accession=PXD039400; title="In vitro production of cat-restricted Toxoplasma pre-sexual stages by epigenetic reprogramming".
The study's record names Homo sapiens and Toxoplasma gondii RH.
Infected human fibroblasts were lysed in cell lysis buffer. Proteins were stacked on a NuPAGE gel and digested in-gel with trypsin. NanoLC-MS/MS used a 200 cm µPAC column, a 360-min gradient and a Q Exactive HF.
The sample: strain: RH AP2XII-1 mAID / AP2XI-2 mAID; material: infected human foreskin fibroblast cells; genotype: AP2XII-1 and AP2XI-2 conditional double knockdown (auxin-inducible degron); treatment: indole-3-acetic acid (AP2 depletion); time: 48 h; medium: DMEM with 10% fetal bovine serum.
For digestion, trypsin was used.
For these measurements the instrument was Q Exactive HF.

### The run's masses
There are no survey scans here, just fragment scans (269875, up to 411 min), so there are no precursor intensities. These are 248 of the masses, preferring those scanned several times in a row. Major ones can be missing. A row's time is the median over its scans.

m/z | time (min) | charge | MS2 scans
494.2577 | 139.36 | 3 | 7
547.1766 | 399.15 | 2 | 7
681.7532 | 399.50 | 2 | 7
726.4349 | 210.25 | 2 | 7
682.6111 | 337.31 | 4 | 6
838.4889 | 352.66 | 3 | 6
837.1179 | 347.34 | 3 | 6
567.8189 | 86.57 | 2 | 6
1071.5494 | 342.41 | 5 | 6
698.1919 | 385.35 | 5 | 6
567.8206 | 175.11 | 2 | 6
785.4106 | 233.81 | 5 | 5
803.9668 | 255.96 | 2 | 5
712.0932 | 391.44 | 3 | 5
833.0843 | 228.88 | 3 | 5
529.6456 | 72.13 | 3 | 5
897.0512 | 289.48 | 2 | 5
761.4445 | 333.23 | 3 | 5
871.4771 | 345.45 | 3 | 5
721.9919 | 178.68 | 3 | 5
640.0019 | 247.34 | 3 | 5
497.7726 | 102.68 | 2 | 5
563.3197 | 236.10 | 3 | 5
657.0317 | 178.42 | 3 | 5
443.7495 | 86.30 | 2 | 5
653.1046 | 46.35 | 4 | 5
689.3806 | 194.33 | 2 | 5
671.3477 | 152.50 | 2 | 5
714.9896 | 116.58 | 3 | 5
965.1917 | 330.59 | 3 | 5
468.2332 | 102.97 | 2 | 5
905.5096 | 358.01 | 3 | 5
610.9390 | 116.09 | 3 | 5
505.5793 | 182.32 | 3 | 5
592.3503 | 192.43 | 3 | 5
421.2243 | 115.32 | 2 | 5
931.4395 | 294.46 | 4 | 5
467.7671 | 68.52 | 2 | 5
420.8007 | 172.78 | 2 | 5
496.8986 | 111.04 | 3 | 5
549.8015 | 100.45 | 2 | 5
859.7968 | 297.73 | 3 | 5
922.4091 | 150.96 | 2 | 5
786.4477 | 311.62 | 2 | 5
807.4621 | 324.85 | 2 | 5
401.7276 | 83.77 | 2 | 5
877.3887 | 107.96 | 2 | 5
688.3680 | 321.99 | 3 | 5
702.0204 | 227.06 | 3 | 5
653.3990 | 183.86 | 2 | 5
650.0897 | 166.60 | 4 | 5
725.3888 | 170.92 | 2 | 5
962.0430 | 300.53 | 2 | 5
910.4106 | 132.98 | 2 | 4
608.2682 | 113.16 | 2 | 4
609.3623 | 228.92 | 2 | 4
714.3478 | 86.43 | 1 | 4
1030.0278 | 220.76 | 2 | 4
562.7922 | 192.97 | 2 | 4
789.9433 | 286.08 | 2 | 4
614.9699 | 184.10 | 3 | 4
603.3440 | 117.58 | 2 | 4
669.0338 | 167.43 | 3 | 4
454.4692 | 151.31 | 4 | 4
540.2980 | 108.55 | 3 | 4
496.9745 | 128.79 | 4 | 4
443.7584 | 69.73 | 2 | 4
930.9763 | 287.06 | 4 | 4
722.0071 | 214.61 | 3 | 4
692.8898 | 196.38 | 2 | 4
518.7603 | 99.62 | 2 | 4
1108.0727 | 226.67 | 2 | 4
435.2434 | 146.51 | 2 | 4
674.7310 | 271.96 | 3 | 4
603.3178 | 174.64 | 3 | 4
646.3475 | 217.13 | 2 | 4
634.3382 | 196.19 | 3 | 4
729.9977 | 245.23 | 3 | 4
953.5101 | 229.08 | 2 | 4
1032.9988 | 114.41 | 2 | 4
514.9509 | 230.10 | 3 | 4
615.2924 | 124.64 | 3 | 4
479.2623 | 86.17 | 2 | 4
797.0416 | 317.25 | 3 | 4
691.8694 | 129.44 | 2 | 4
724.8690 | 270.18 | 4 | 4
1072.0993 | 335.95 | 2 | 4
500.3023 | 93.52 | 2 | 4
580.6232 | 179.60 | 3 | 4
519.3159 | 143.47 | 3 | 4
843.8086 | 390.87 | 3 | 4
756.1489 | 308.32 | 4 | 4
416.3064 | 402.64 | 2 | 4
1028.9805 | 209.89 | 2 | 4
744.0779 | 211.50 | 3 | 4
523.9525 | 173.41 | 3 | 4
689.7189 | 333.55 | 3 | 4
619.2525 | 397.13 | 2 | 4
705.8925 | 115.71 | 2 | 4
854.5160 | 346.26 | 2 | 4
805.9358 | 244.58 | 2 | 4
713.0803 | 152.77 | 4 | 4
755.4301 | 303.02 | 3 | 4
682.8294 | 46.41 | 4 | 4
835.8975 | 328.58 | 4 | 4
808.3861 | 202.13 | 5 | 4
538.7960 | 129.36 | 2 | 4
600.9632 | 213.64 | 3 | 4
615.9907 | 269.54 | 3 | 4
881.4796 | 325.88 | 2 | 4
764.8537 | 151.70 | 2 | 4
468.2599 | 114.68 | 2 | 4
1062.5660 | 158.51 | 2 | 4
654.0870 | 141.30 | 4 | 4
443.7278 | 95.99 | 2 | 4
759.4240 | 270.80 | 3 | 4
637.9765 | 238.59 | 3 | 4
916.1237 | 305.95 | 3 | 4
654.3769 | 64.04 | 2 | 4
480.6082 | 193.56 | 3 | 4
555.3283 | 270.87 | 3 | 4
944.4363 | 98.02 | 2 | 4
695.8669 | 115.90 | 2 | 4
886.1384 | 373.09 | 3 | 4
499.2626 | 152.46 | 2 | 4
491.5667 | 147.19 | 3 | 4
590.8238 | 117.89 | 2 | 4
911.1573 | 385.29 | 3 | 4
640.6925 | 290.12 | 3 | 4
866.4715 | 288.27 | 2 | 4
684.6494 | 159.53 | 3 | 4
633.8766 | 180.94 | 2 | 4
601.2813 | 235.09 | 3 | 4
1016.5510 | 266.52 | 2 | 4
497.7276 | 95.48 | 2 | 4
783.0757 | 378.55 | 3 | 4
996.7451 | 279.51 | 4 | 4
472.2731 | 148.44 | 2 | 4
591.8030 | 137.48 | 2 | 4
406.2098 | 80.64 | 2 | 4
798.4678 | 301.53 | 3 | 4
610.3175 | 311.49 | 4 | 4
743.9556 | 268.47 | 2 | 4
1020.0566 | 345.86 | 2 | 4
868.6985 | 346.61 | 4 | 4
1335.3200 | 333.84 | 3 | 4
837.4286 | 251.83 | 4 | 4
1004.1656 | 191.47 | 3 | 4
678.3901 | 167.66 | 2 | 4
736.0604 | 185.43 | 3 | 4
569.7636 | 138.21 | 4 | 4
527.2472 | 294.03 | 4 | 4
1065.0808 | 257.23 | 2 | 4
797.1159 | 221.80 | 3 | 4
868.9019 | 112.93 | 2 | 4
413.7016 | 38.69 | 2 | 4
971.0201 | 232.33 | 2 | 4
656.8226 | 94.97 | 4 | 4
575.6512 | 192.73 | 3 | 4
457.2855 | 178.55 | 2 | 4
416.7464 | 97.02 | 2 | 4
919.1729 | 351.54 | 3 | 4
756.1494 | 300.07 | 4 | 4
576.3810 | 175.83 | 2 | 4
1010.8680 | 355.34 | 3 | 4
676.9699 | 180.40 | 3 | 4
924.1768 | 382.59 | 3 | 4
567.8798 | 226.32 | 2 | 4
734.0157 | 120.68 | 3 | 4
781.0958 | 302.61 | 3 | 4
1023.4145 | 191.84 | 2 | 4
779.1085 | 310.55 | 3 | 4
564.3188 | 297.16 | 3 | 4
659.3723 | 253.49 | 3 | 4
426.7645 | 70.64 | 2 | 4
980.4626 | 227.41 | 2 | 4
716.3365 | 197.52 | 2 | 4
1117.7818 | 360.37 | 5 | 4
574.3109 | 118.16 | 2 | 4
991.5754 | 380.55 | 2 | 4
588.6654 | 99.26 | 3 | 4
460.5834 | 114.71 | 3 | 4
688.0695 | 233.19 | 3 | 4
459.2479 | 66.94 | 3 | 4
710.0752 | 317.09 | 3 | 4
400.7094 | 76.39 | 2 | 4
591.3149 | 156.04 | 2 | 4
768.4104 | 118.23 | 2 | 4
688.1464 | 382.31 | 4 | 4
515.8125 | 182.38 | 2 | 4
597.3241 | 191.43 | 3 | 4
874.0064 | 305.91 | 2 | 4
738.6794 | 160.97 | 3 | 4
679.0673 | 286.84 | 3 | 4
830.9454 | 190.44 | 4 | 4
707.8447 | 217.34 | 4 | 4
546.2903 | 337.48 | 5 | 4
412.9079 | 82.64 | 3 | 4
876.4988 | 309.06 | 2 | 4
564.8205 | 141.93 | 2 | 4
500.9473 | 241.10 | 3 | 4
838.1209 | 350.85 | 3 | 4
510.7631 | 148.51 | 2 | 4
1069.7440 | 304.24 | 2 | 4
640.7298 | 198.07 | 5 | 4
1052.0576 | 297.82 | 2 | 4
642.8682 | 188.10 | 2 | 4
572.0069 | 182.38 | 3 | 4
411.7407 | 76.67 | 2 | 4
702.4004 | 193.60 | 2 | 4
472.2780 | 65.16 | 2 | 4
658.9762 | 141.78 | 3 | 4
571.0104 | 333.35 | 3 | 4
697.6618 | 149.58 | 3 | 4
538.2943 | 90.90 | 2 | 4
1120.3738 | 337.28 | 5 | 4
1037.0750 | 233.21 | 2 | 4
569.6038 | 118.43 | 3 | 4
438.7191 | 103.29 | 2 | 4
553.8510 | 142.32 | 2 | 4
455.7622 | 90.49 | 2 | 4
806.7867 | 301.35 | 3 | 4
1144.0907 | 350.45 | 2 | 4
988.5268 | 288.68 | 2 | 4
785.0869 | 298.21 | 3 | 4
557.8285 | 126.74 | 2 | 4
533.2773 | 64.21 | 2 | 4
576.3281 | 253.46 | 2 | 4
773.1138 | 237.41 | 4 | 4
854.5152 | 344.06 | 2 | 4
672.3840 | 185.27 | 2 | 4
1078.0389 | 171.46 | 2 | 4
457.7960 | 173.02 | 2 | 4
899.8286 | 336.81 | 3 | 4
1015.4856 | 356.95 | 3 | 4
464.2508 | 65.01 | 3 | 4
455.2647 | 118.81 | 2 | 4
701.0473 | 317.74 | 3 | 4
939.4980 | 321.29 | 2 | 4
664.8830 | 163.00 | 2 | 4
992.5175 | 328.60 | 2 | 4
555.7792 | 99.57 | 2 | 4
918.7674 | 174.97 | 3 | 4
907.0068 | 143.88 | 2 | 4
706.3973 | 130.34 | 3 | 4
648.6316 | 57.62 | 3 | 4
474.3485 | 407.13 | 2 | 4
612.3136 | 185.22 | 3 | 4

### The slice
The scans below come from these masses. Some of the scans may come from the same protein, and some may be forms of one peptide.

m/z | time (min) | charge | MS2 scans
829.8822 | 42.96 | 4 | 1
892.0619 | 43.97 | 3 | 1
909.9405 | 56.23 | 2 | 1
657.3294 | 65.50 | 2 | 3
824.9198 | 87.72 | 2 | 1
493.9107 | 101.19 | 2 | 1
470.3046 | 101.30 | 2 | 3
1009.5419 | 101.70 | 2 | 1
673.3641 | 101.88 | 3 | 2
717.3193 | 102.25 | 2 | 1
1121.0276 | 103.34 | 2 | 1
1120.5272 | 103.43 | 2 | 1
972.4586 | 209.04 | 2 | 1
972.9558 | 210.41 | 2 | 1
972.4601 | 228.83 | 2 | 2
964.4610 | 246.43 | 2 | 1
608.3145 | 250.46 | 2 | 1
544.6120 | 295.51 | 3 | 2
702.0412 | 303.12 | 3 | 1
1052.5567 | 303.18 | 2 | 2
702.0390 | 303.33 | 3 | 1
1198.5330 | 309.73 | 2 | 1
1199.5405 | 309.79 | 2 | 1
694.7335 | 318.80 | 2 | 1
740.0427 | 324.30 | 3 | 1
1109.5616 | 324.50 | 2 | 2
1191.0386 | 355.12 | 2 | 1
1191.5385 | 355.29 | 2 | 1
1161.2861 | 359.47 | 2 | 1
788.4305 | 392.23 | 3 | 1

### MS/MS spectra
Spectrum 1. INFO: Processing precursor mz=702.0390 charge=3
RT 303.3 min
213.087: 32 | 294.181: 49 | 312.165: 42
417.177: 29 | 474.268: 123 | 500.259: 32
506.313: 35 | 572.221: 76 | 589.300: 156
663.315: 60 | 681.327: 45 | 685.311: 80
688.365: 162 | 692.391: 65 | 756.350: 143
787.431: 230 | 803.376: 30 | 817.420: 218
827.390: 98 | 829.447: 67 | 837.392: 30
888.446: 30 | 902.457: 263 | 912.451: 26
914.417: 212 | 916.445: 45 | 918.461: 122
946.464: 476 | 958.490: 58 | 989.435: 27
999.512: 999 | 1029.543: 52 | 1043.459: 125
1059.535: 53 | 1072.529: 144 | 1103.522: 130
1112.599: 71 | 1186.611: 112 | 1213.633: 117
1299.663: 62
Labelled peaks:
- 474.27: y4
- 589.30: y5
- 688.37: y6
- 787.43: y7
- 902.46: y8
- 999.51: y9
- 500.26: y9^2
- 1112.60: y10
- 1213.63: y11
- 681.33: b6
- 663.32: b6-18
- 1299.66: b12-18
- 213.09: int(PD)
Leading candidate: VFDATFPLTLPDVVDAEVR
How sure: 0.99
Also possible: none found
Protein: protein-disulfide reductase (TGVEG_225060, B9Q7P0, Toxoplasma gondii)

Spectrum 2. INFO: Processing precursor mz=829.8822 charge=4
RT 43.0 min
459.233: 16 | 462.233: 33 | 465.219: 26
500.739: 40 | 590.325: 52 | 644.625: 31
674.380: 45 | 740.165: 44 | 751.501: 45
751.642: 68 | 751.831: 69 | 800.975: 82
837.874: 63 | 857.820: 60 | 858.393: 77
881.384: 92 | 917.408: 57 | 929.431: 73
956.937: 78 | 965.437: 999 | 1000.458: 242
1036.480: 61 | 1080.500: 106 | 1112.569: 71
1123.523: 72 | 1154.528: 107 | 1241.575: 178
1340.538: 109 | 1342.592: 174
Labelled peaks:
- 462.23: y4
- 590.33: y5
- 1154.53: y11
- 1241.58: y12
- 1342.59: y13
- 837.87: y17^2
- 881.38: y18^2
- 965.44: y20^2
- 1036.48: y22^2
- 1123.52: y24^2
- 858.39: b9
- 929.43: b10
- 465.22: b10^2
- 1000.46: b11
- 500.74: b11^2
- 956.94: y20-17^2
Leading candidate: AKQDAESGAAAASSAAPASSSSATSSSSSTDKGTER
How sure: 0.90
Also possible: none found
Protein: TPR domain-containing protein (BN1205_072750, B9QAT9, Toxoplasma gondii)

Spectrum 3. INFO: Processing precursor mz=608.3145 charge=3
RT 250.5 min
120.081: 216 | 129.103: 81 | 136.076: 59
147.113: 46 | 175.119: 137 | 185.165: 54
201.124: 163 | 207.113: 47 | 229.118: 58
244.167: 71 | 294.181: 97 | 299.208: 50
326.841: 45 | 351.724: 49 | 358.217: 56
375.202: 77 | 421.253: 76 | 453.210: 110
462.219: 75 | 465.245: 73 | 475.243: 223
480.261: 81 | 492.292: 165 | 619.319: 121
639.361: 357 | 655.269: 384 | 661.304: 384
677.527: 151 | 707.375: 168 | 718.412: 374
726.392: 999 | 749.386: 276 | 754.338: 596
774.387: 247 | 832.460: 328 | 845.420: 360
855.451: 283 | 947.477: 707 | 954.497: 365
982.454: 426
Labelled peaks:
- 175.12: y1
- 421.25: y3
- 492.29: y4
- 639.36: y5
- 726.39: y6
- 954.50: y8
- 453.21: b4
- 655.27: b6
- 754.34: b7
- 982.45: b9
- 774.39: b14^2
- 201.12: int(TV)
- 229.12: int(ID)
- 120.08: immonium F
Leading candidate: DTVHSDVIDLSFAFVR with an M+2 precursor
How sure: 0.99
Also possible: none found
Protein: TPR domain-containing protein (BN1205_072750, B9QAT9, Toxoplasma gondii)

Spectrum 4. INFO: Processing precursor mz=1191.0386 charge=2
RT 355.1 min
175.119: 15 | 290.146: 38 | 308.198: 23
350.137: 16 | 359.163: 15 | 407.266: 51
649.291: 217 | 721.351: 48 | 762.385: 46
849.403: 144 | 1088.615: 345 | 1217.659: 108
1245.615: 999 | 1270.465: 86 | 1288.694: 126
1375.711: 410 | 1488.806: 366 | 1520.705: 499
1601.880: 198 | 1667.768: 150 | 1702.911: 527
Labelled peaks:
- 175.12: y1
- 290.15: y2
- 649.29: y5
- 762.39: y6
- 849.40: y7
- 1245.62: y10
- 1520.71: y13
- 1667.77: y14
Leading candidate: ASFDEYFGSMPWLSLPFDDR with an M+1 precursor
How sure: 0.90
Also possible: none found
Protein: protein-disulfide reductase (TGVEG_225060, B9Q7P0, Toxoplasma gondii)

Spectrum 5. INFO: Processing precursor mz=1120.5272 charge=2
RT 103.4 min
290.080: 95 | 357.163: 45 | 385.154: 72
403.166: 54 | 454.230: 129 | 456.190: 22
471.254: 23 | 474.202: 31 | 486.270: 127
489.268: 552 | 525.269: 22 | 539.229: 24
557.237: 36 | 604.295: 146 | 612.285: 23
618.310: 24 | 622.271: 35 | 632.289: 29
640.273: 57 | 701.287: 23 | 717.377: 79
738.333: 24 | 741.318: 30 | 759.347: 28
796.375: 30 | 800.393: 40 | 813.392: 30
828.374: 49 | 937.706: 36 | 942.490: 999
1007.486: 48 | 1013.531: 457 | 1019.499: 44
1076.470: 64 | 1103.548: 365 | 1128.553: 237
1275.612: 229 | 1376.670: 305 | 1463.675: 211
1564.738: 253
Labelled peaks:
- 489.27: y5
- 604.30: y6
- 717.38: y7
- 942.49: y9
- 1013.53: y10
- 1128.55: y11
- 1275.61: y12
- 1376.67: y13
- 1564.74: y15
- 290.08: b2
- 403.17: b3
- 474.20: b4
- 471.25: y5-18
- 385.15: b3-18
- 456.19: b4-18
- 557.24: b5-18
- 454.23: int(PQLD)
Leading candidate: EC[Carbamidomethyl]IATTTSTFDAPQLDPSSAK
How sure: 0.99
Also possible: none found
Protein: TPR domain-containing protein (BN1205_072750, B9QAT9, Toxoplasma gondii)

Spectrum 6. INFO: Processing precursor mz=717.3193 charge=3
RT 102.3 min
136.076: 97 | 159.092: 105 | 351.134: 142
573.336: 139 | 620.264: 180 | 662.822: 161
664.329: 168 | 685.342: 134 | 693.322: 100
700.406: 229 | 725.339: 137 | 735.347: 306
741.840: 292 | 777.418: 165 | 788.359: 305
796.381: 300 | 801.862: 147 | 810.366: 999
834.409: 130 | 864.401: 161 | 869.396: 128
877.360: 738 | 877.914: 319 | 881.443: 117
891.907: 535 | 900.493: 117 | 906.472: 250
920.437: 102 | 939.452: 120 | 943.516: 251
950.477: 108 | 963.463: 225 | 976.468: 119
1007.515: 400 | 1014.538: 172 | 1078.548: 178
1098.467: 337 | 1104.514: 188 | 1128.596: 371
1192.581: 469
Labelled peaks:
- 725.34: b6
- 1098.47: b9
- 741.84: b12^2
- 810.37: b13^2
- 891.91: b14^2
- 801.86: b13-17^2
- 136.08: immonium Y
- 159.09: immonium W
Leading candidate: KMNHDVEEDIRDHYWY
How sure: 0.90
Also possible: none found
Protein: Putative vivax protein (BN1205_068710, B9PN13, Toxoplasma gondii)

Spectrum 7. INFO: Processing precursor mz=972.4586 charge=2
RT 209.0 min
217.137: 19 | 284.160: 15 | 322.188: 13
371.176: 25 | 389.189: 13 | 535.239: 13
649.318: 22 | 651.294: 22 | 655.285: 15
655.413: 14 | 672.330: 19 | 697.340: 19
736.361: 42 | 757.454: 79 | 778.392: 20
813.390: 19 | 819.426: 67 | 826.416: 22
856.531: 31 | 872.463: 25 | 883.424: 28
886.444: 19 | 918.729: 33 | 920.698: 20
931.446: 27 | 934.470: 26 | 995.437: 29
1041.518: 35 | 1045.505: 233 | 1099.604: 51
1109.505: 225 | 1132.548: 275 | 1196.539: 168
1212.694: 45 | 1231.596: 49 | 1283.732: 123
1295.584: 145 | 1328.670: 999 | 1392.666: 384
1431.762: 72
Labelled peaks:
- 883.42: y6
- 1109.51: y8
- 1196.54: y9
- 1295.58: y10
- 1392.67: y11
- 389.19: b4
- 995.44: y7-17
- 1045.51: y8-64
- 1132.55: y9-64
- 1328.67: y11-64
- 371.18: b4-18
- 217.14: a2
- 284.16: int(PVS)
Leading candidate: MLGSYPVSPEFEM[Oxidation]VWR
How sure: 0.90
Also possible: none found
Protein: Putative vivax protein (BN1205_068710, B9PN13, Toxoplasma gondii)
Probably co-isolated: AQDEAFALQDVPLSSVVR (2+), giving y7 757.45, y8 856.53, y11 1212.69, y12 1283.73

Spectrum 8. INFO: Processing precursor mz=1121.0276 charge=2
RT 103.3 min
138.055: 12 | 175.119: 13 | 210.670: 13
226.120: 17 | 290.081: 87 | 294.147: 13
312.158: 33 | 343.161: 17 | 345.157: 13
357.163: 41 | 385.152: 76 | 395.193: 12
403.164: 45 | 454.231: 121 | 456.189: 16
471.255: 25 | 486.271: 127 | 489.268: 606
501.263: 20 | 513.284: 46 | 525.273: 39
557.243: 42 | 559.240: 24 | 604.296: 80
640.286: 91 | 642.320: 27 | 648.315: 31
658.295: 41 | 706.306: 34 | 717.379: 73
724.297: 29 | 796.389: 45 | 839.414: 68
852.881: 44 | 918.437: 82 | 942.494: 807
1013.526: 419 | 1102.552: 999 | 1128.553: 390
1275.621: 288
Labelled peaks:
- 489.27: y5
- 604.30: y6
- 717.38: y7
- 942.49: y9
- 1013.53: y10
- 1128.55: y11
- 1275.62: y12
- 290.08: b2
- 403.16: b3
- 471.26: y5-18
- 385.15: b3-18
- 456.19: b4-18
- 557.24: b5-18
- 226.12: int(PQ)
- 343.16: int(PSSA)
- 345.16: int(C[Carbamidomethyl]IA)
- 454.23: int(PQLD)
Leading candidate: EC[Carbamidomethyl]IATTTSTFDAPQLDPSSAK with an M+1 precursor
How sure: 0.90
Also possible: none found
Protein: TPR domain-containing protein (BN1205_072750, B9QAT9, Toxoplasma gondii)

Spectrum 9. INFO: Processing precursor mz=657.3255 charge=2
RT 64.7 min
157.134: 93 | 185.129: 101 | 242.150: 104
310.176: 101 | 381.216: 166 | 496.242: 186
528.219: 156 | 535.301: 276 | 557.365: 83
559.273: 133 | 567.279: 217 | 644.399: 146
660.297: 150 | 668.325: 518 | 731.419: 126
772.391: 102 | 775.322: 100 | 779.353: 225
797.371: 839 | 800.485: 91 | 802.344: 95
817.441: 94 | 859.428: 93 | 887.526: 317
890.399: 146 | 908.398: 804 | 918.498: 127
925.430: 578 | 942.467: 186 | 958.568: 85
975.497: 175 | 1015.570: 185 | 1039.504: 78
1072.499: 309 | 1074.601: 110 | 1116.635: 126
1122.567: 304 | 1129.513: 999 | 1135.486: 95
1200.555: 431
Labelled peaks:
- 310.18: y2
- 381.22: y3
- 496.24: y4
- 567.28: y5
- 668.33: y6
- 797.37: y7
- 925.43: y8
- 1072.50: y9
- 1129.51: y10
- 1200.56: y11
- 185.13: b2
- 242.15: b3
- 779.35: y7-18
- 908.40: y8-17
- 157.13: a2
Leading candidate: LAGFQETADAYK
How sure: 0.99
Also possible: none found
Protein: protein-disulfide reductase (TGVEG_225060, B9Q7P0, Toxoplasma gondii)

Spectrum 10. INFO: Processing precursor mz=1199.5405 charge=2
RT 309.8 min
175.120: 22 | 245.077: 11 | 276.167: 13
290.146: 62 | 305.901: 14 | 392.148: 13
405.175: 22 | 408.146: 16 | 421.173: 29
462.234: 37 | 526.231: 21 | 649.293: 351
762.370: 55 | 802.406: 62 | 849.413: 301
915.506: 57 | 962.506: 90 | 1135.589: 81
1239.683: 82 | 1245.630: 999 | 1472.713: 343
Labelled peaks:
- 175.12: y1
- 290.15: y2
- 405.18: y3
- 649.29: y5
- 762.37: y6
- 849.41: y7
- 962.51: y8
- 1245.63: y10
- 421.17: b4
- 1472.71: y13-64
- 245.08: int(DE)
- 392.15: int(FDE)
Leading candidate: ASFDEYFGSM[Oxidation]PWLSLPFDDR with an M+2 precursor
How sure: 0.90
Also possible: none found
Protein: protein-disulfide reductase (TGVEG_225060, B9Q7P0, Toxoplasma gondii)

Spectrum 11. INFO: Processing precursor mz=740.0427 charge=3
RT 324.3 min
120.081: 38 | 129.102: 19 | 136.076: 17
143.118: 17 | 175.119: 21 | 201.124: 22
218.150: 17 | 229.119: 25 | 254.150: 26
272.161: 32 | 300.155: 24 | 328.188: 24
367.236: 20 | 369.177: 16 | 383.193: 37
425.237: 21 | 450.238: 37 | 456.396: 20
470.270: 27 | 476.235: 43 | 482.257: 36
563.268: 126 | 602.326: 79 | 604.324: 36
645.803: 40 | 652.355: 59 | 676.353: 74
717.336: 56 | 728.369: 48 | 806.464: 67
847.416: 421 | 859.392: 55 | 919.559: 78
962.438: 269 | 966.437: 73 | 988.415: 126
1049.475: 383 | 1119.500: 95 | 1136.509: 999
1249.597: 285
Labelled peaks:
- 218.15: y2
- 476.24: y4
- 563.27: y5
- 676.35: y6
- 847.42: y8
- 962.44: y9
- 1049.48: y10
- 1136.51: y11
- 1249.60: y12
- 272.16: b3
- 129.10: y1-18
- 201.12: y2-17
- 254.15: b3-18
- 367.24: b4-18
- 143.12: a2
- 229.12: int(ID)
- 300.16: int(LEG)
- 328.19: int(VID)
Leading candidate: GLTLEGVIDAISSDGNLSEEAK
How sure: 0.90
Also possible: none found
Protein: protein-disulfide reductase (TGVEG_225060, B9Q7P0, Toxoplasma gondii)

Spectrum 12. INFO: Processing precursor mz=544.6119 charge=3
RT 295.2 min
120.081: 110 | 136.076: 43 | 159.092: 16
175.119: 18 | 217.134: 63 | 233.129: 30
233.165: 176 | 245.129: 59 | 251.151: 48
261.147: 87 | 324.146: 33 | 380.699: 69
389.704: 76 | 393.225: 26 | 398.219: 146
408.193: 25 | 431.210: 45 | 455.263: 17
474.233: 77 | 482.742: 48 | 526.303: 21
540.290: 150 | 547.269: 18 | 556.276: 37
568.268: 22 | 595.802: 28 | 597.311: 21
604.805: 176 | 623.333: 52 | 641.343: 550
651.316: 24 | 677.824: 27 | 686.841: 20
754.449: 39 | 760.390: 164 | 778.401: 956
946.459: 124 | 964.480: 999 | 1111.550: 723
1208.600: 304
Labelled peaks:
- 175.12: y1
- 393.23: y3
- 540.29: y4
- 641.34: y5
- 778.40: y6
- 389.70: y6^2
- 964.48: y7
- 482.74: y7^2
- 1111.55: y8
- 556.28: y8^2
- 1208.60: y9
- 604.81: y9^2
- 623.33: y5-18
- 760.39: y6-18
- 380.70: y6-18^2
- 474.23: y7-17^2
- 547.27: y8-18^2
- 595.80: y9-18^2
- 677.82: y10-17^2
- 233.17: a2
- 217.13: int(PF-28)
- 245.13: int(PF)
- 324.15: int(WH)
- 408.19: int(YPF)
- 431.21: int(PFW)
- 568.27: int(PFWH)
- 120.08: immonium F
- 136.08: immonium Y
- 159.09: immonium W
Leading candidate: FIYPFWHTFFAR
How sure: 0.99
Also possible: none found
Protein: Putative vivax protein (BN1205_068710, B9PN13, Toxoplasma gondii)

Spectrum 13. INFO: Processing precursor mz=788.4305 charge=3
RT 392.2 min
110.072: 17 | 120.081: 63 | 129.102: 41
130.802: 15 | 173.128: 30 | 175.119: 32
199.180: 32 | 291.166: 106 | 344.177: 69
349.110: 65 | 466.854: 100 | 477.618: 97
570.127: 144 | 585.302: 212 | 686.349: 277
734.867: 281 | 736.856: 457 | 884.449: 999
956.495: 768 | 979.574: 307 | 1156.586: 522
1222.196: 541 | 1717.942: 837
Labelled peaks:
- 291.17: y3
- 585.30: y5
- 686.35: y6
- 956.50: y9
- 1156.59: y11
- 884.45: b8
- 129.10: y1-18
- 120.08: immonium F
Leading candidate: LPEQTLMAPLLSLAQATFFSGK
How sure: 0.90
Also possible: none found
Protein: TPR domain-containing protein (BN1205_072750, B9QAT9, Toxoplasma gondii)

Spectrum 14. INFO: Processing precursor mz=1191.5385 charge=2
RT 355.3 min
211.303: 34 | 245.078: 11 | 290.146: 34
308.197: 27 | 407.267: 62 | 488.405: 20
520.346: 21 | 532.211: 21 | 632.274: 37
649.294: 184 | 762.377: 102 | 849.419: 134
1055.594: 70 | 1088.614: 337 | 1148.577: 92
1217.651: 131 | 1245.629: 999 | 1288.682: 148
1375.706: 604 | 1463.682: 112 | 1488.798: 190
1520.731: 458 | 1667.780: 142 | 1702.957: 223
Labelled peaks:
- 290.15: y2
- 649.29: y5
- 762.38: y6
- 849.42: y7
- 1148.58: y9
- 1245.63: y10
- 1463.68: y12
- 1520.73: y13
- 1667.78: y14
- 632.27: y5-17
- 532.21: b5-18
- 245.08: int(DE)
Leading candidate: ASFDEYFGSMPWLSLPFDDR with an M+2 precursor
How sure: 0.90
Also possible: none found
Protein: protein-disulfide reductase (TGVEG_225060, B9Q7P0, Toxoplasma gondii)

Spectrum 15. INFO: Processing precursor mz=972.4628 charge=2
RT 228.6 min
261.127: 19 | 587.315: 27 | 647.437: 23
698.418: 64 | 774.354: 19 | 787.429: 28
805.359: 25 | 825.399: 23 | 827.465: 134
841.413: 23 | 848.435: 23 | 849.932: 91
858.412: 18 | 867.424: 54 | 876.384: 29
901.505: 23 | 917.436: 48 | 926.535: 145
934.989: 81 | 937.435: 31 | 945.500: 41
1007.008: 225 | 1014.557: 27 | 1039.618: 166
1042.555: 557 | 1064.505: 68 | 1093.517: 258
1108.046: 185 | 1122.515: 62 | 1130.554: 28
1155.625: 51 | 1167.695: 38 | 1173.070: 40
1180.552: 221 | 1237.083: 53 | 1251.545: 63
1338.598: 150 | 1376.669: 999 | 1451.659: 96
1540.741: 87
Labelled peaks:
- 867.42: y6
- 1093.52: y8
- 1180.55: y9
- 1376.67: y11
- 261.13: b2
Leading candidate: M[Oxidation]LGSYPVSPEFEMVWR
How sure: 0.90
Also possible: none found
Protein: Putative vivax protein (BN1205_068710, B9PN13, Toxoplasma gondii)
Probably co-isolated: LAEEEESDGSGLGDDEDKLVEALELPR (3+), giving y6 698.42, y7 827.47, y8 926.54, y9 1039.62

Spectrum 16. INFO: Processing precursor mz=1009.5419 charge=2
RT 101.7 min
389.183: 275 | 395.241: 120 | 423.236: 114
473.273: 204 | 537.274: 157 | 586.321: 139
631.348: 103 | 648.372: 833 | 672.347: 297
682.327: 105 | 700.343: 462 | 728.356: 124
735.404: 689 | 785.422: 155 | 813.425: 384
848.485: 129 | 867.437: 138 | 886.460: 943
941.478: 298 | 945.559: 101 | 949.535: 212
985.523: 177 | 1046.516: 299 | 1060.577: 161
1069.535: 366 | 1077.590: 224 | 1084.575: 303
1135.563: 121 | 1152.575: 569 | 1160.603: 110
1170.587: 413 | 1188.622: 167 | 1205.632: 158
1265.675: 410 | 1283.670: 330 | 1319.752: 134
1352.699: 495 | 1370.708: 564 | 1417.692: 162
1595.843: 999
Labelled peaks:
- 648.37: y5
- 735.40: y6
- 848.49: y7
- 949.54: y8
- 1077.59: y9
- 1205.63: y10
- 1595.84: y14
- 423.24: b4
- 537.27: b6
- 700.34: b7
- 813.43: b8
- 941.48: b9
- 1069.54: b10
- 1170.59: b11
- 1283.67: b12
- 1370.71: b13
- 631.35: y5-17
- 1060.58: y9-17
- 1188.62: y10-17
- 682.33: b7-18
- 1152.58: b11-18
- 1265.68: b12-18
- 1352.70: b13-18
- 395.24: a4
- 672.35: a7
- 389.18: int(PYQ)
Leading candidate: LTAHGGYIQQTISPYQLK
How sure: 0.99
Also possible: none found
Protein: Putative vivax protein (BN1205_068710, B9PN13, Toxoplasma gondii)

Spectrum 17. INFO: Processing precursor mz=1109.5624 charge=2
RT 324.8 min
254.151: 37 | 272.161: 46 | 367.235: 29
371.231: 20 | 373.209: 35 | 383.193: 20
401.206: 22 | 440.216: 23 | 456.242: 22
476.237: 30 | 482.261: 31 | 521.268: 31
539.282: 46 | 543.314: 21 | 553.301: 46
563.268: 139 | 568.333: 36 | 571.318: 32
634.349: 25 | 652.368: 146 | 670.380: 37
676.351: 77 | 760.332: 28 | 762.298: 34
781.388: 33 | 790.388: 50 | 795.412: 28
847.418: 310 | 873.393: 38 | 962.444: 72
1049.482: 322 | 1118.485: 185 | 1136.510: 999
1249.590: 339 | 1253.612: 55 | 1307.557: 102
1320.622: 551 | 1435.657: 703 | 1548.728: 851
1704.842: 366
Same neutral mass as scan 11, in a different charge state and at about the same time. Shared peaks include scan 11's y4, y5, y6, y8, y9, y10, y11 and y12.
Labelled peaks:
- 476.24: y4
- 563.27: y5
- 676.35: y6
- 790.39: y7
- 847.42: y8
- 962.44: y9
- 1049.48: y10
- 1136.51: y11
- 1249.59: y12
- 1320.62: y13
- 1435.66: y14
- 1548.73: y15
- 1704.84: y17
- 272.16: b3
- 571.32: b6
- 670.38: b7
- 1118.49: y11-18
- 254.15: b3-18
- 367.24: b4-18
- 553.30: b6-18
- 652.37: b7-18
- 543.31: a6
- 401.21: int(TLEG)
Leading candidate: GLTLEGVIDAISSDGNLSEEAK
How sure: 0.98
Also possible: none found
Protein: protein-disulfide reductase (TGVEG_225060, B9Q7P0, Toxoplasma gondii)

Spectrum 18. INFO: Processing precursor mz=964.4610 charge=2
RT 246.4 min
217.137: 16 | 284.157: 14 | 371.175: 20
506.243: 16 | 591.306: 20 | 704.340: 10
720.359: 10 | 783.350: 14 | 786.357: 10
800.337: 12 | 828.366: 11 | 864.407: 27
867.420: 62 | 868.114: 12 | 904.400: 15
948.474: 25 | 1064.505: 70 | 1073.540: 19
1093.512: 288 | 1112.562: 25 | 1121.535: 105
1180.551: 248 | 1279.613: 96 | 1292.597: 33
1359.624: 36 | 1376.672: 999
Against scan 7, this peptide measures about 16.00 Da lighter. Shifted by that mass: that scan's y6 to 867.42, y8 to 1093.51, y9 to 1180.55, y10 to 1279.61, y11 to 1376.67.
Labelled peaks:
- 591.31: y4
- 720.36: y5
- 867.42: y6
- 1093.51: y8
- 1180.55: y9
- 1279.61: y10
- 1376.67: y11
- 1359.62: y11-17
- 371.18: b4-18
- 217.14: a2
Leading candidate: MLGSYPVSPEFEMVWR
How sure: 0.90
Also possible: none found
Protein: Putative vivax protein (BN1205_068710, B9PN13, Toxoplasma gondii)

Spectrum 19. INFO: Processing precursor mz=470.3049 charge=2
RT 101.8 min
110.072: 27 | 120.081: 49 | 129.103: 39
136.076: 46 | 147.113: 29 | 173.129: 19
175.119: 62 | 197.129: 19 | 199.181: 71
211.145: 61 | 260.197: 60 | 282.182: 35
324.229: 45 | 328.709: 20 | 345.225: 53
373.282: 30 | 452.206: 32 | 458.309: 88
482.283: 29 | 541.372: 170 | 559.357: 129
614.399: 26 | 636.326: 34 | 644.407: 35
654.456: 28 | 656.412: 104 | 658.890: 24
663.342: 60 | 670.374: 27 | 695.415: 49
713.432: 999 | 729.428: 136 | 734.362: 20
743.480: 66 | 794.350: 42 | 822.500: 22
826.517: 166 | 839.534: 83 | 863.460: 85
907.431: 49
Labelled peaks:
- 175.12: y1
- 345.23: y3
- 458.31: y4
- 559.36: y5
- 656.41: y6
- 328.71: y6^2
- 713.43: y7
- 826.52: y8
- 695.42: y7-18
- 199.18: a2
Leading candidate: LLGPTLIGR
How sure: 0.99
Also possible: none found
Protein: protein-disulfide reductase (TGVEG_225060, B9Q7P0, Toxoplasma gondii)

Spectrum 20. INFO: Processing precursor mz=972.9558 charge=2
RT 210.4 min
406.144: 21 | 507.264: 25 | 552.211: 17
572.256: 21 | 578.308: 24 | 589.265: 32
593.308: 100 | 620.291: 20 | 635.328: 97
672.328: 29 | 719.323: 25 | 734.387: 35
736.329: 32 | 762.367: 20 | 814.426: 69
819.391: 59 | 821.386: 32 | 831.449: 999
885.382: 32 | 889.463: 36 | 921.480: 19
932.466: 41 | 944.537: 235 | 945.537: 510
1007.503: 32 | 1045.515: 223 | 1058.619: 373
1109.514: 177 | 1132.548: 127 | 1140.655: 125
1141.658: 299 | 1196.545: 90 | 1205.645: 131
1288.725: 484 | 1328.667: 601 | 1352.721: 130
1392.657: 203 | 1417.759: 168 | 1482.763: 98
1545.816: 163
Labelled peaks:
- 1109.51: y8
- 1196.55: y9
- 1392.66: y11
- 932.47: b9
- 719.32: y5-17
- 1045.52: y8-64
- 1132.55: y9-64
- 1328.67: y11-64
Leading candidate: MLGSYPVSPEFEM[Oxidation]VWR with an M+1 precursor
How sure: 0.55
Also possible: none found
Protein: Putative vivax protein (BN1205_068710, B9PN13, Toxoplasma gondii), if the peptide is right

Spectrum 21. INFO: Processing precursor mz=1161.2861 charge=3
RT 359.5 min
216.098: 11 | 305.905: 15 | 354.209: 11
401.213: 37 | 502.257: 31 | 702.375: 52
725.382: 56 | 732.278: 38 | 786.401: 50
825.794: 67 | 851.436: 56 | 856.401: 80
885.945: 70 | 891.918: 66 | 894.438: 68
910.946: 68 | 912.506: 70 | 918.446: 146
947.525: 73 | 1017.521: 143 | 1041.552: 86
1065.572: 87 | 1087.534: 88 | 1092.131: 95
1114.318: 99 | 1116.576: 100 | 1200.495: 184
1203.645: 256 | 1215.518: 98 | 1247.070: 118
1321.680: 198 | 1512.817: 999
Labelled peaks:
- 401.21: y3
- 502.26: y4
- 702.38: y6
- 918.45: y8
- 1017.52: y9
- 1116.58: y10
- 1203.65: y11
- 1512.82: y14
- 216.10: b2
- 851.44: b18-18^2
Leading candidate: NTDAAAALLASHAIQGTLSYPLVSVVSESLTPER
How sure: 0.90
Also possible: none found
Protein: Neurogenic locus notch homolog protein 2 (NOTCH2, Q04721, Homo sapiens)

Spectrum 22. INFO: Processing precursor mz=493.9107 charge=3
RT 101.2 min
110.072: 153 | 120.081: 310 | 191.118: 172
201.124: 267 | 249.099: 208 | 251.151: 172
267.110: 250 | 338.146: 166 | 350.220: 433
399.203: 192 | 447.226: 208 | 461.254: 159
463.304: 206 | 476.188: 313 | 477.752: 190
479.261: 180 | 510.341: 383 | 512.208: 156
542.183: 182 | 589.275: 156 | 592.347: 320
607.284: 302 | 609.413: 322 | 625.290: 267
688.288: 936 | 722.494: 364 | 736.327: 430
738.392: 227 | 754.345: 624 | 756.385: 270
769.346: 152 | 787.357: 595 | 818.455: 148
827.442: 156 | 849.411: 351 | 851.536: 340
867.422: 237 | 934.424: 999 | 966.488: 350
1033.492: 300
Labelled peaks:
- 688.29: y6
- 787.36: y7
- 934.42: y8
- 1033.49: y9
- 447.23: b4
- 966.49: b9
- 769.35: y7-18
- 191.12: a2
- 110.07: immonium H
- 120.08: immonium F
Leading candidate: AFEVVFVSSDHDK
How sure: 0.99
Also possible: none found
Protein: protein-disulfide reductase (TGVEG_225060, B9Q7P0, Toxoplasma gondii)
Probably co-isolated: EHASSLELVHIIK (3+), giving b2 267.11, b3 338.15, y4 510.34, b5 512.21, b6 625.29, y6 722.49, y7 851.54, b8 867.42

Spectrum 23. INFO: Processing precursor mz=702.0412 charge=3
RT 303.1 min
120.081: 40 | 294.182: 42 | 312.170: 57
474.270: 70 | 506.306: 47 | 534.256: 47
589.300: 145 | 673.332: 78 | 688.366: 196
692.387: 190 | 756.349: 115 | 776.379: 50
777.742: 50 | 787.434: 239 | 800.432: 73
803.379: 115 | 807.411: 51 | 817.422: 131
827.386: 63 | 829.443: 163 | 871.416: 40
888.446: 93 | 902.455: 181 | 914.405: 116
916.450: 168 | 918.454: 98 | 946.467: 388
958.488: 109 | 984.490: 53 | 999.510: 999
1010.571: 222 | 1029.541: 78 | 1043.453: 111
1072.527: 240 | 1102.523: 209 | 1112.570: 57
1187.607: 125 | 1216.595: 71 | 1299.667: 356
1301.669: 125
The same precursor as scan 1 and at about the same time. Recurring here: scan 1's y4, y5, y6, y7, y8 and y9.
Labelled peaks:
- 474.27: y4
- 589.30: y5
- 688.37: y6
- 787.43: y7
- 902.46: y8
- 999.51: y9
- 534.26: b5
- 1299.67: b12-18
- 120.08: immonium F
Leading candidate: VFDATFPLTLPDVVDAEVR
How sure: 0.90
Also possible: none found
Protein: protein-disulfide reductase (TGVEG_225060, B9Q7P0, Toxoplasma gondii)

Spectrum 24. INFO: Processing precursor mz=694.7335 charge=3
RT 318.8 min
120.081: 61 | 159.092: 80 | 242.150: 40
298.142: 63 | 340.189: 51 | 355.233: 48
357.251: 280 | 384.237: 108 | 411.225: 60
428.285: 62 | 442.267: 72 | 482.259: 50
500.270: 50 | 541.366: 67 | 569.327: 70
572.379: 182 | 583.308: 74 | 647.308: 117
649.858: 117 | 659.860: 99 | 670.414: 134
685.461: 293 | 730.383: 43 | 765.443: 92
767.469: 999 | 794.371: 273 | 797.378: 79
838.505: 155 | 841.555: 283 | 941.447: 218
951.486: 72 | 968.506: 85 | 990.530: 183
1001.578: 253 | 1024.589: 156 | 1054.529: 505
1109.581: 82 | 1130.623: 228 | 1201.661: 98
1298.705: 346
Labelled peaks:
- 572.38: y5
- 685.46: y6
- 841.56: y8
- 1001.58: y9
- 1130.62: y10
- 1201.66: y11
- 1298.71: y12
- 649.86: y12^2
- 569.33: b6
- 442.27: y4-17
- 765.44: b8-18
- 298.14: int(PAE)
- 355.23: int(LLQ)
Leading candidate: AVLDGLLTPAEC[Carbamidomethyl]GVLLQLAK with an M+1 precursor
How sure: 0.90
Also possible: none found
Protein: Prolyl 3-hydroxylase 3 (P3H3, Q8IVL6, Homo sapiens)

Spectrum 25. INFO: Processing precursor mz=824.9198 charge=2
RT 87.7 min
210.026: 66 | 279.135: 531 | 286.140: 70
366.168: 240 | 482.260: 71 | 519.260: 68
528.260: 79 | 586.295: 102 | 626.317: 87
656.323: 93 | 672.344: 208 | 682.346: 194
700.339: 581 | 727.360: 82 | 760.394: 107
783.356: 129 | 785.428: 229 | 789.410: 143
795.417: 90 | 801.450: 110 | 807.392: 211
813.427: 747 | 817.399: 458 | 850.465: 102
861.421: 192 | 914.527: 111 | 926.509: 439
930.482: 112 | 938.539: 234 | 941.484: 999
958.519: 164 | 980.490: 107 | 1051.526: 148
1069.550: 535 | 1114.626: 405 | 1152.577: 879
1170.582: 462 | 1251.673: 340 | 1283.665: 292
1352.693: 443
Relative to scan 16, the neutral mass is about 369.24 Da lighter. The peaks in common include scan 16's b7, b8, b9, b10, b11 and b12. Moved by the same mass: scan 16's y5 to 279.14 (y2 here), y6 to 366.17 (y3 here).
Labelled peaks:
- 279.14: y2
- 366.17: y3
- 682.35: y12^2
- 700.34: b7
- 813.43: b8
- 941.48: b9
- 1069.55: b10
- 1170.58: b11
- 1283.67: b12
- 519.26: b6-18
- 795.42: b8-18
- 1051.53: b10-18
- 1152.58: b11-18
- 1352.69: b13-18
- 672.34: a7
- 785.43: a8
Leading candidate: LTAHGGYIQQTISPY
How sure: 0.99
Also possible: none found
Protein: Putative vivax protein (BN1205_068710, B9PN13, Toxoplasma gondii)

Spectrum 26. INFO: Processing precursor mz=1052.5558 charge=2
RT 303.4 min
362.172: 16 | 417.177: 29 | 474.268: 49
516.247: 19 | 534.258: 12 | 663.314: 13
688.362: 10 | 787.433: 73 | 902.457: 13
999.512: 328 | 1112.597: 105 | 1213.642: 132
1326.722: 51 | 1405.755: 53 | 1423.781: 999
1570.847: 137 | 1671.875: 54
Same neutral mass as scan 1, at another charge and at about the same time. The peaks in common include scan 1's y4, y6, y7, y8, y9, y10 and y11.
Labelled peaks:
- 474.27: y4
- 688.36: y6
- 787.43: y7
- 902.46: y8
- 999.51: y9
- 1112.60: y10
- 1213.64: y11
- 1326.72: y12
- 1423.78: y13
- 1570.85: y14
- 362.17: b3
- 534.26: b5
- 516.25: b5-18
- 663.31: b6-18
Leading candidate: VFDATFPLTLPDVVDAEVR
How sure: 0.99
Also possible: none found
Protein: protein-disulfide reductase (TGVEG_225060, B9Q7P0, Toxoplasma gondii)

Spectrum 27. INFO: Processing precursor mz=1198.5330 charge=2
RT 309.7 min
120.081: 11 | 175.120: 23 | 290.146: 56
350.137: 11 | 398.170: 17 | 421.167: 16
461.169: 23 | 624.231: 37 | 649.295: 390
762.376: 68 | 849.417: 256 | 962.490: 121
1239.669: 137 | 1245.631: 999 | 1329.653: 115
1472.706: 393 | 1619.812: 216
Labelled peaks:
- 175.12: y1
- 290.15: y2
- 649.30: y5
- 762.38: y6
- 849.42: y7
- 962.49: y8
- 1245.63: y10
- 421.17: b4
- 350.14: int(SFD)
- 120.08: immonium F
Leading candidate: ASFDEYFGSM[Oxidation]PWLSLPFDDR
How sure: 0.90
Also possible: none found
Protein: protein-disulfide reductase (TGVEG_225060, B9Q7P0, Toxoplasma gondii)

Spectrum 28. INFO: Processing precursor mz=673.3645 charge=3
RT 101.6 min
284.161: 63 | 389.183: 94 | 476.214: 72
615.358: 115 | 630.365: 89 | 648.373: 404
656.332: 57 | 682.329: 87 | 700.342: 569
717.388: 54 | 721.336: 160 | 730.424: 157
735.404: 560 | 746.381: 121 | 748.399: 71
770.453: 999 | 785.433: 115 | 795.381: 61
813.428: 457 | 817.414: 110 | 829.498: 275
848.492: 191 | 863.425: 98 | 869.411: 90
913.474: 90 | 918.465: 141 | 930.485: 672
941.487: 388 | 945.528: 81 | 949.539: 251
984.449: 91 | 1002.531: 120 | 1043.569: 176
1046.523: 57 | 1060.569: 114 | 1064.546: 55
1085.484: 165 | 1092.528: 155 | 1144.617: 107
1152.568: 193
The same neutral mass as scan 16, in a different charge state and at about the same time. Shared peaks include scan 16's b7, b8, b9, y5, y6, y7 and y8.
Labelled peaks:
- 648.37: y5
- 735.40: y6
- 848.49: y7
- 949.54: y8
- 700.34: b7
- 813.43: b8
- 941.49: b9
- 717.39: y6-18
- 1060.57: y9-17
- 682.33: b7-18
- 785.43: a8
- 389.18: int(PYQ)
- 476.21: int(SPYQ)
Leading candidate: LTAHGGYIQQTISPYQLK
How sure: 0.90
Also possible: none found
Protein: Putative vivax protein (BN1205_068710, B9PN13, Toxoplasma gondii)

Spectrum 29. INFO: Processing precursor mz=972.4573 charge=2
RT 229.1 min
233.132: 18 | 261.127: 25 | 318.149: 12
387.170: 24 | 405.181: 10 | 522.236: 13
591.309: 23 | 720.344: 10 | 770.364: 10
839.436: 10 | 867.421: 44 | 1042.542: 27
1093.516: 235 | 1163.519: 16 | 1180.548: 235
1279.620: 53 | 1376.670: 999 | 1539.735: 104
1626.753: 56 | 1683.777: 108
The same precursor as scan 15. The peaks in common include that scan's b2, y6, y8, y9 and y11.
Labelled peaks:
- 591.31: y4
- 720.34: y5
- 867.42: y6
- 1093.52: y8
- 1180.55: y9
- 1279.62: y10
- 1376.67: y11
- 1539.74: y12
- 770.36: y12^2
- 1626.75: y13
- 1683.78: y14
- 261.13: b2
- 318.15: b3
- 405.18: b4
- 1163.52: y9-17
- 387.17: b4-18
- 233.13: a2
Leading candidate: M[Oxidation]LGSYPVSPEFEMVWR
How sure: 0.99
Also possible: none found
Protein: Putative vivax protein (BN1205_068710, B9PN13, Toxoplasma gondii)

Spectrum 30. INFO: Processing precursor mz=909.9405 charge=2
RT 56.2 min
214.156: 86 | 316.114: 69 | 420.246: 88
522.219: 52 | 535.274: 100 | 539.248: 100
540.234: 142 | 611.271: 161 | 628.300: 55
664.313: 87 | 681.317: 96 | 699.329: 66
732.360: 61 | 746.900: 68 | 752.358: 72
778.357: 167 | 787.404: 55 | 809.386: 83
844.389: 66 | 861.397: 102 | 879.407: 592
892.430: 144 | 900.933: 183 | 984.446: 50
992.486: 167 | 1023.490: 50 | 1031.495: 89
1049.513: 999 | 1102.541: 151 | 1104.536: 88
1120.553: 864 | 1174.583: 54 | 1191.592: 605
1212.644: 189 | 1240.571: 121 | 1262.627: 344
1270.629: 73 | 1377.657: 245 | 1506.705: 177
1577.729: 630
Labelled peaks:
- 420.25: y4
- 535.27: y5
- 664.31: y6
- 778.36: y7
- 879.41: y8
- 992.49: y9
- 1049.51: y10
- 1120.55: y11
- 1191.59: y12
- 1262.63: y13
- 1377.66: y14
- 1506.71: y15
- 1577.73: y16
- 628.30: b6
- 699.33: b7
- 861.40: y8-18
- 1031.50: y10-18
- 1102.54: y11-18
- 539.25: b5-18
- 540.23: b5-17
- 611.27: b6-17
- 681.32: b7-18
- 752.36: b8-18
- 809.39: b9-18
- 214.16: a2
- 900.93: precursor-18^2
- 316.11: int(AED)
Leading candidate: QIAEDAAAGITNEDTATK
How sure: 0.99
Also possible: none found
Protein: TPR domain-containing protein (BN1205_072750, B9QAT9, Toxoplasma gondii)

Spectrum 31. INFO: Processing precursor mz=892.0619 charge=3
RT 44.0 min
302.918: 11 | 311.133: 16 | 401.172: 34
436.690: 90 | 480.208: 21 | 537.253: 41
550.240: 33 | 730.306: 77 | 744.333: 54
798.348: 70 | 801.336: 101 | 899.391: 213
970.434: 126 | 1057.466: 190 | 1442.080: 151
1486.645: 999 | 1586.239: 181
Labelled peaks:
- 537.25: y5
- 798.35: y8
- 899.39: y9
- 970.43: y10
- 1057.47: y11
- 1486.65: y16
- 730.31: b8
- 801.34: b9
Leading candidate: QDAESGAAAASSAAPASSSSATSSSSSTDK
How sure: 0.90
Also possible: none found
Protein: TPR domain-containing protein (BN1205_072750, B9QAT9, Toxoplasma gondii)

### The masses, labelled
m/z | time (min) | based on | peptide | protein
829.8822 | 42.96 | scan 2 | AKQDAESGAAAASSAAPASSSSATSSSSSTDKGTER | TPR domain-containing protein (B9QAT9)
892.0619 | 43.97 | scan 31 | QDAESGAAAASSAAPASSSSATSSSSSTDK | TPR domain-containing protein (B9QAT9)
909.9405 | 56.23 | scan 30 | QIAEDAAAGITNEDTATK | TPR domain-containing protein (B9QAT9)
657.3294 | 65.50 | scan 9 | LAGFQETADAYK | protein-disulfide reductase (B9Q7P0)
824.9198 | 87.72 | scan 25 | LTAHGGYIQQTISPY | Putative vivax protein (B9PN13)
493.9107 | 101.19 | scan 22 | AFEVVFVSSDHDK | protein-disulfide reductase (B9Q7P0)
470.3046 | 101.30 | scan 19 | LLGPTLIGR | protein-disulfide reductase (B9Q7P0)
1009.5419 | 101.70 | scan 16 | LTAHGGYIQQTISPYQLK | Putative vivax protein (B9PN13)
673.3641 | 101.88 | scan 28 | LTAHGGYIQQTISPYQLK | Putative vivax protein (B9PN13)
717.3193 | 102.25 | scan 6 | KMNHDVEEDIRDHYWY | Putative vivax protein (B9PN13)
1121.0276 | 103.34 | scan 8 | EC[Carbamidomethyl]IATTTSTFDAPQLDPSSAK with an M+1 precursor | TPR domain-containing protein (B9QAT9)
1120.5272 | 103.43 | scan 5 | EC[Carbamidomethyl]IATTTSTFDAPQLDPSSAK | TPR domain-containing protein (B9QAT9)
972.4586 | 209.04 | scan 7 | MLGSYPVSPEFEM[Oxidation]VWR | Putative vivax protein (B9PN13)
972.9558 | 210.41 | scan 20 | MLGSYPVSPEFEM[Oxidation]VWR with an M+1 precursor (uncertain) | Putative vivax protein (B9PN13), if the peptide is right
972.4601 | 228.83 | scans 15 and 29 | M[Oxidation]LGSYPVSPEFEMVWR | Putative vivax protein (B9PN13)
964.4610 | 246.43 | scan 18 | MLGSYPVSPEFEMVWR | Putative vivax protein (B9PN13)
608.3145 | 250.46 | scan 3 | DTVHSDVIDLSFAFVR with an M+2 precursor | TPR domain-containing protein (B9QAT9)
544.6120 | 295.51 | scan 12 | FIYPFWHTFFAR | Putative vivax protein (B9PN13)
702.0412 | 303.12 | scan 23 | VFDATFPLTLPDVVDAEVR | protein-disulfide reductase (B9Q7P0)
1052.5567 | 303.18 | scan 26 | VFDATFPLTLPDVVDAEVR | protein-disulfide reductase (B9Q7P0)
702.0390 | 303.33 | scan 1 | VFDATFPLTLPDVVDAEVR | protein-disulfide reductase (B9Q7P0)
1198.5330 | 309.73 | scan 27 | ASFDEYFGSM[Oxidation]PWLSLPFDDR | protein-disulfide reductase (B9Q7P0)
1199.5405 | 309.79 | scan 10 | ASFDEYFGSM[Oxidation]PWLSLPFDDR with an M+2 precursor | protein-disulfide reductase (B9Q7P0)
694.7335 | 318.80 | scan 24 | AVLDGLLTPAEC[Carbamidomethyl]GVLLQLAK with an M+1 precursor | P3H3
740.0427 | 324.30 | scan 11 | GLTLEGVIDAISSDGNLSEEAK | protein-disulfide reductase (B9Q7P0)
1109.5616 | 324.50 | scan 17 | GLTLEGVIDAISSDGNLSEEAK | protein-disulfide reductase (B9Q7P0)
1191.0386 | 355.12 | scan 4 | ASFDEYFGSMPWLSLPFDDR with an M+1 precursor | protein-disulfide reductase (B9Q7P0)
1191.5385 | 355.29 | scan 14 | ASFDEYFGSMPWLSLPFDDR with an M+2 precursor | protein-disulfide reductase (B9Q7P0)
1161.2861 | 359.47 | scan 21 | NTDAAAALLASHAIQGTLSYPLVSVVSESLTPER | NOTCH2
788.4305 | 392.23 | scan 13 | LPEQTLMAPLLSLAQATFFSGK | TPR domain-containing protein (B9QAT9)

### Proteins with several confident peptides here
- Scans 1, 4, 9, 10, 11, 14, 17, 19, 22, 23, 26 and 27: 6 peptides of protein-disulfide reductase (TGVEG_225060, B9Q7P0, Toxoplasma gondii). These scans cover residues 169-177, 224-256, 292-332 and 380-391 of its 416 residues.
- Scans 2, 3, 5, 8, 13, 30 and 31: 6 peptides of TPR domain-containing protein (BN1205_072750, B9QAT9, Toxoplasma gondii). These scans cover residues 147-182, 240-255, 285-306, 357-374 and 382-402 of its 489 residues.
- Scans 6, 7, 12, 15, 16, 18, 25, 28 and 29: 5 peptides of Putative vivax protein (BN1205_068710, B9PN13, Toxoplasma gondii). These scans cover residues 35-50, 53-82 and 107-122 of its 122 residues. Scan 20 may belong here too.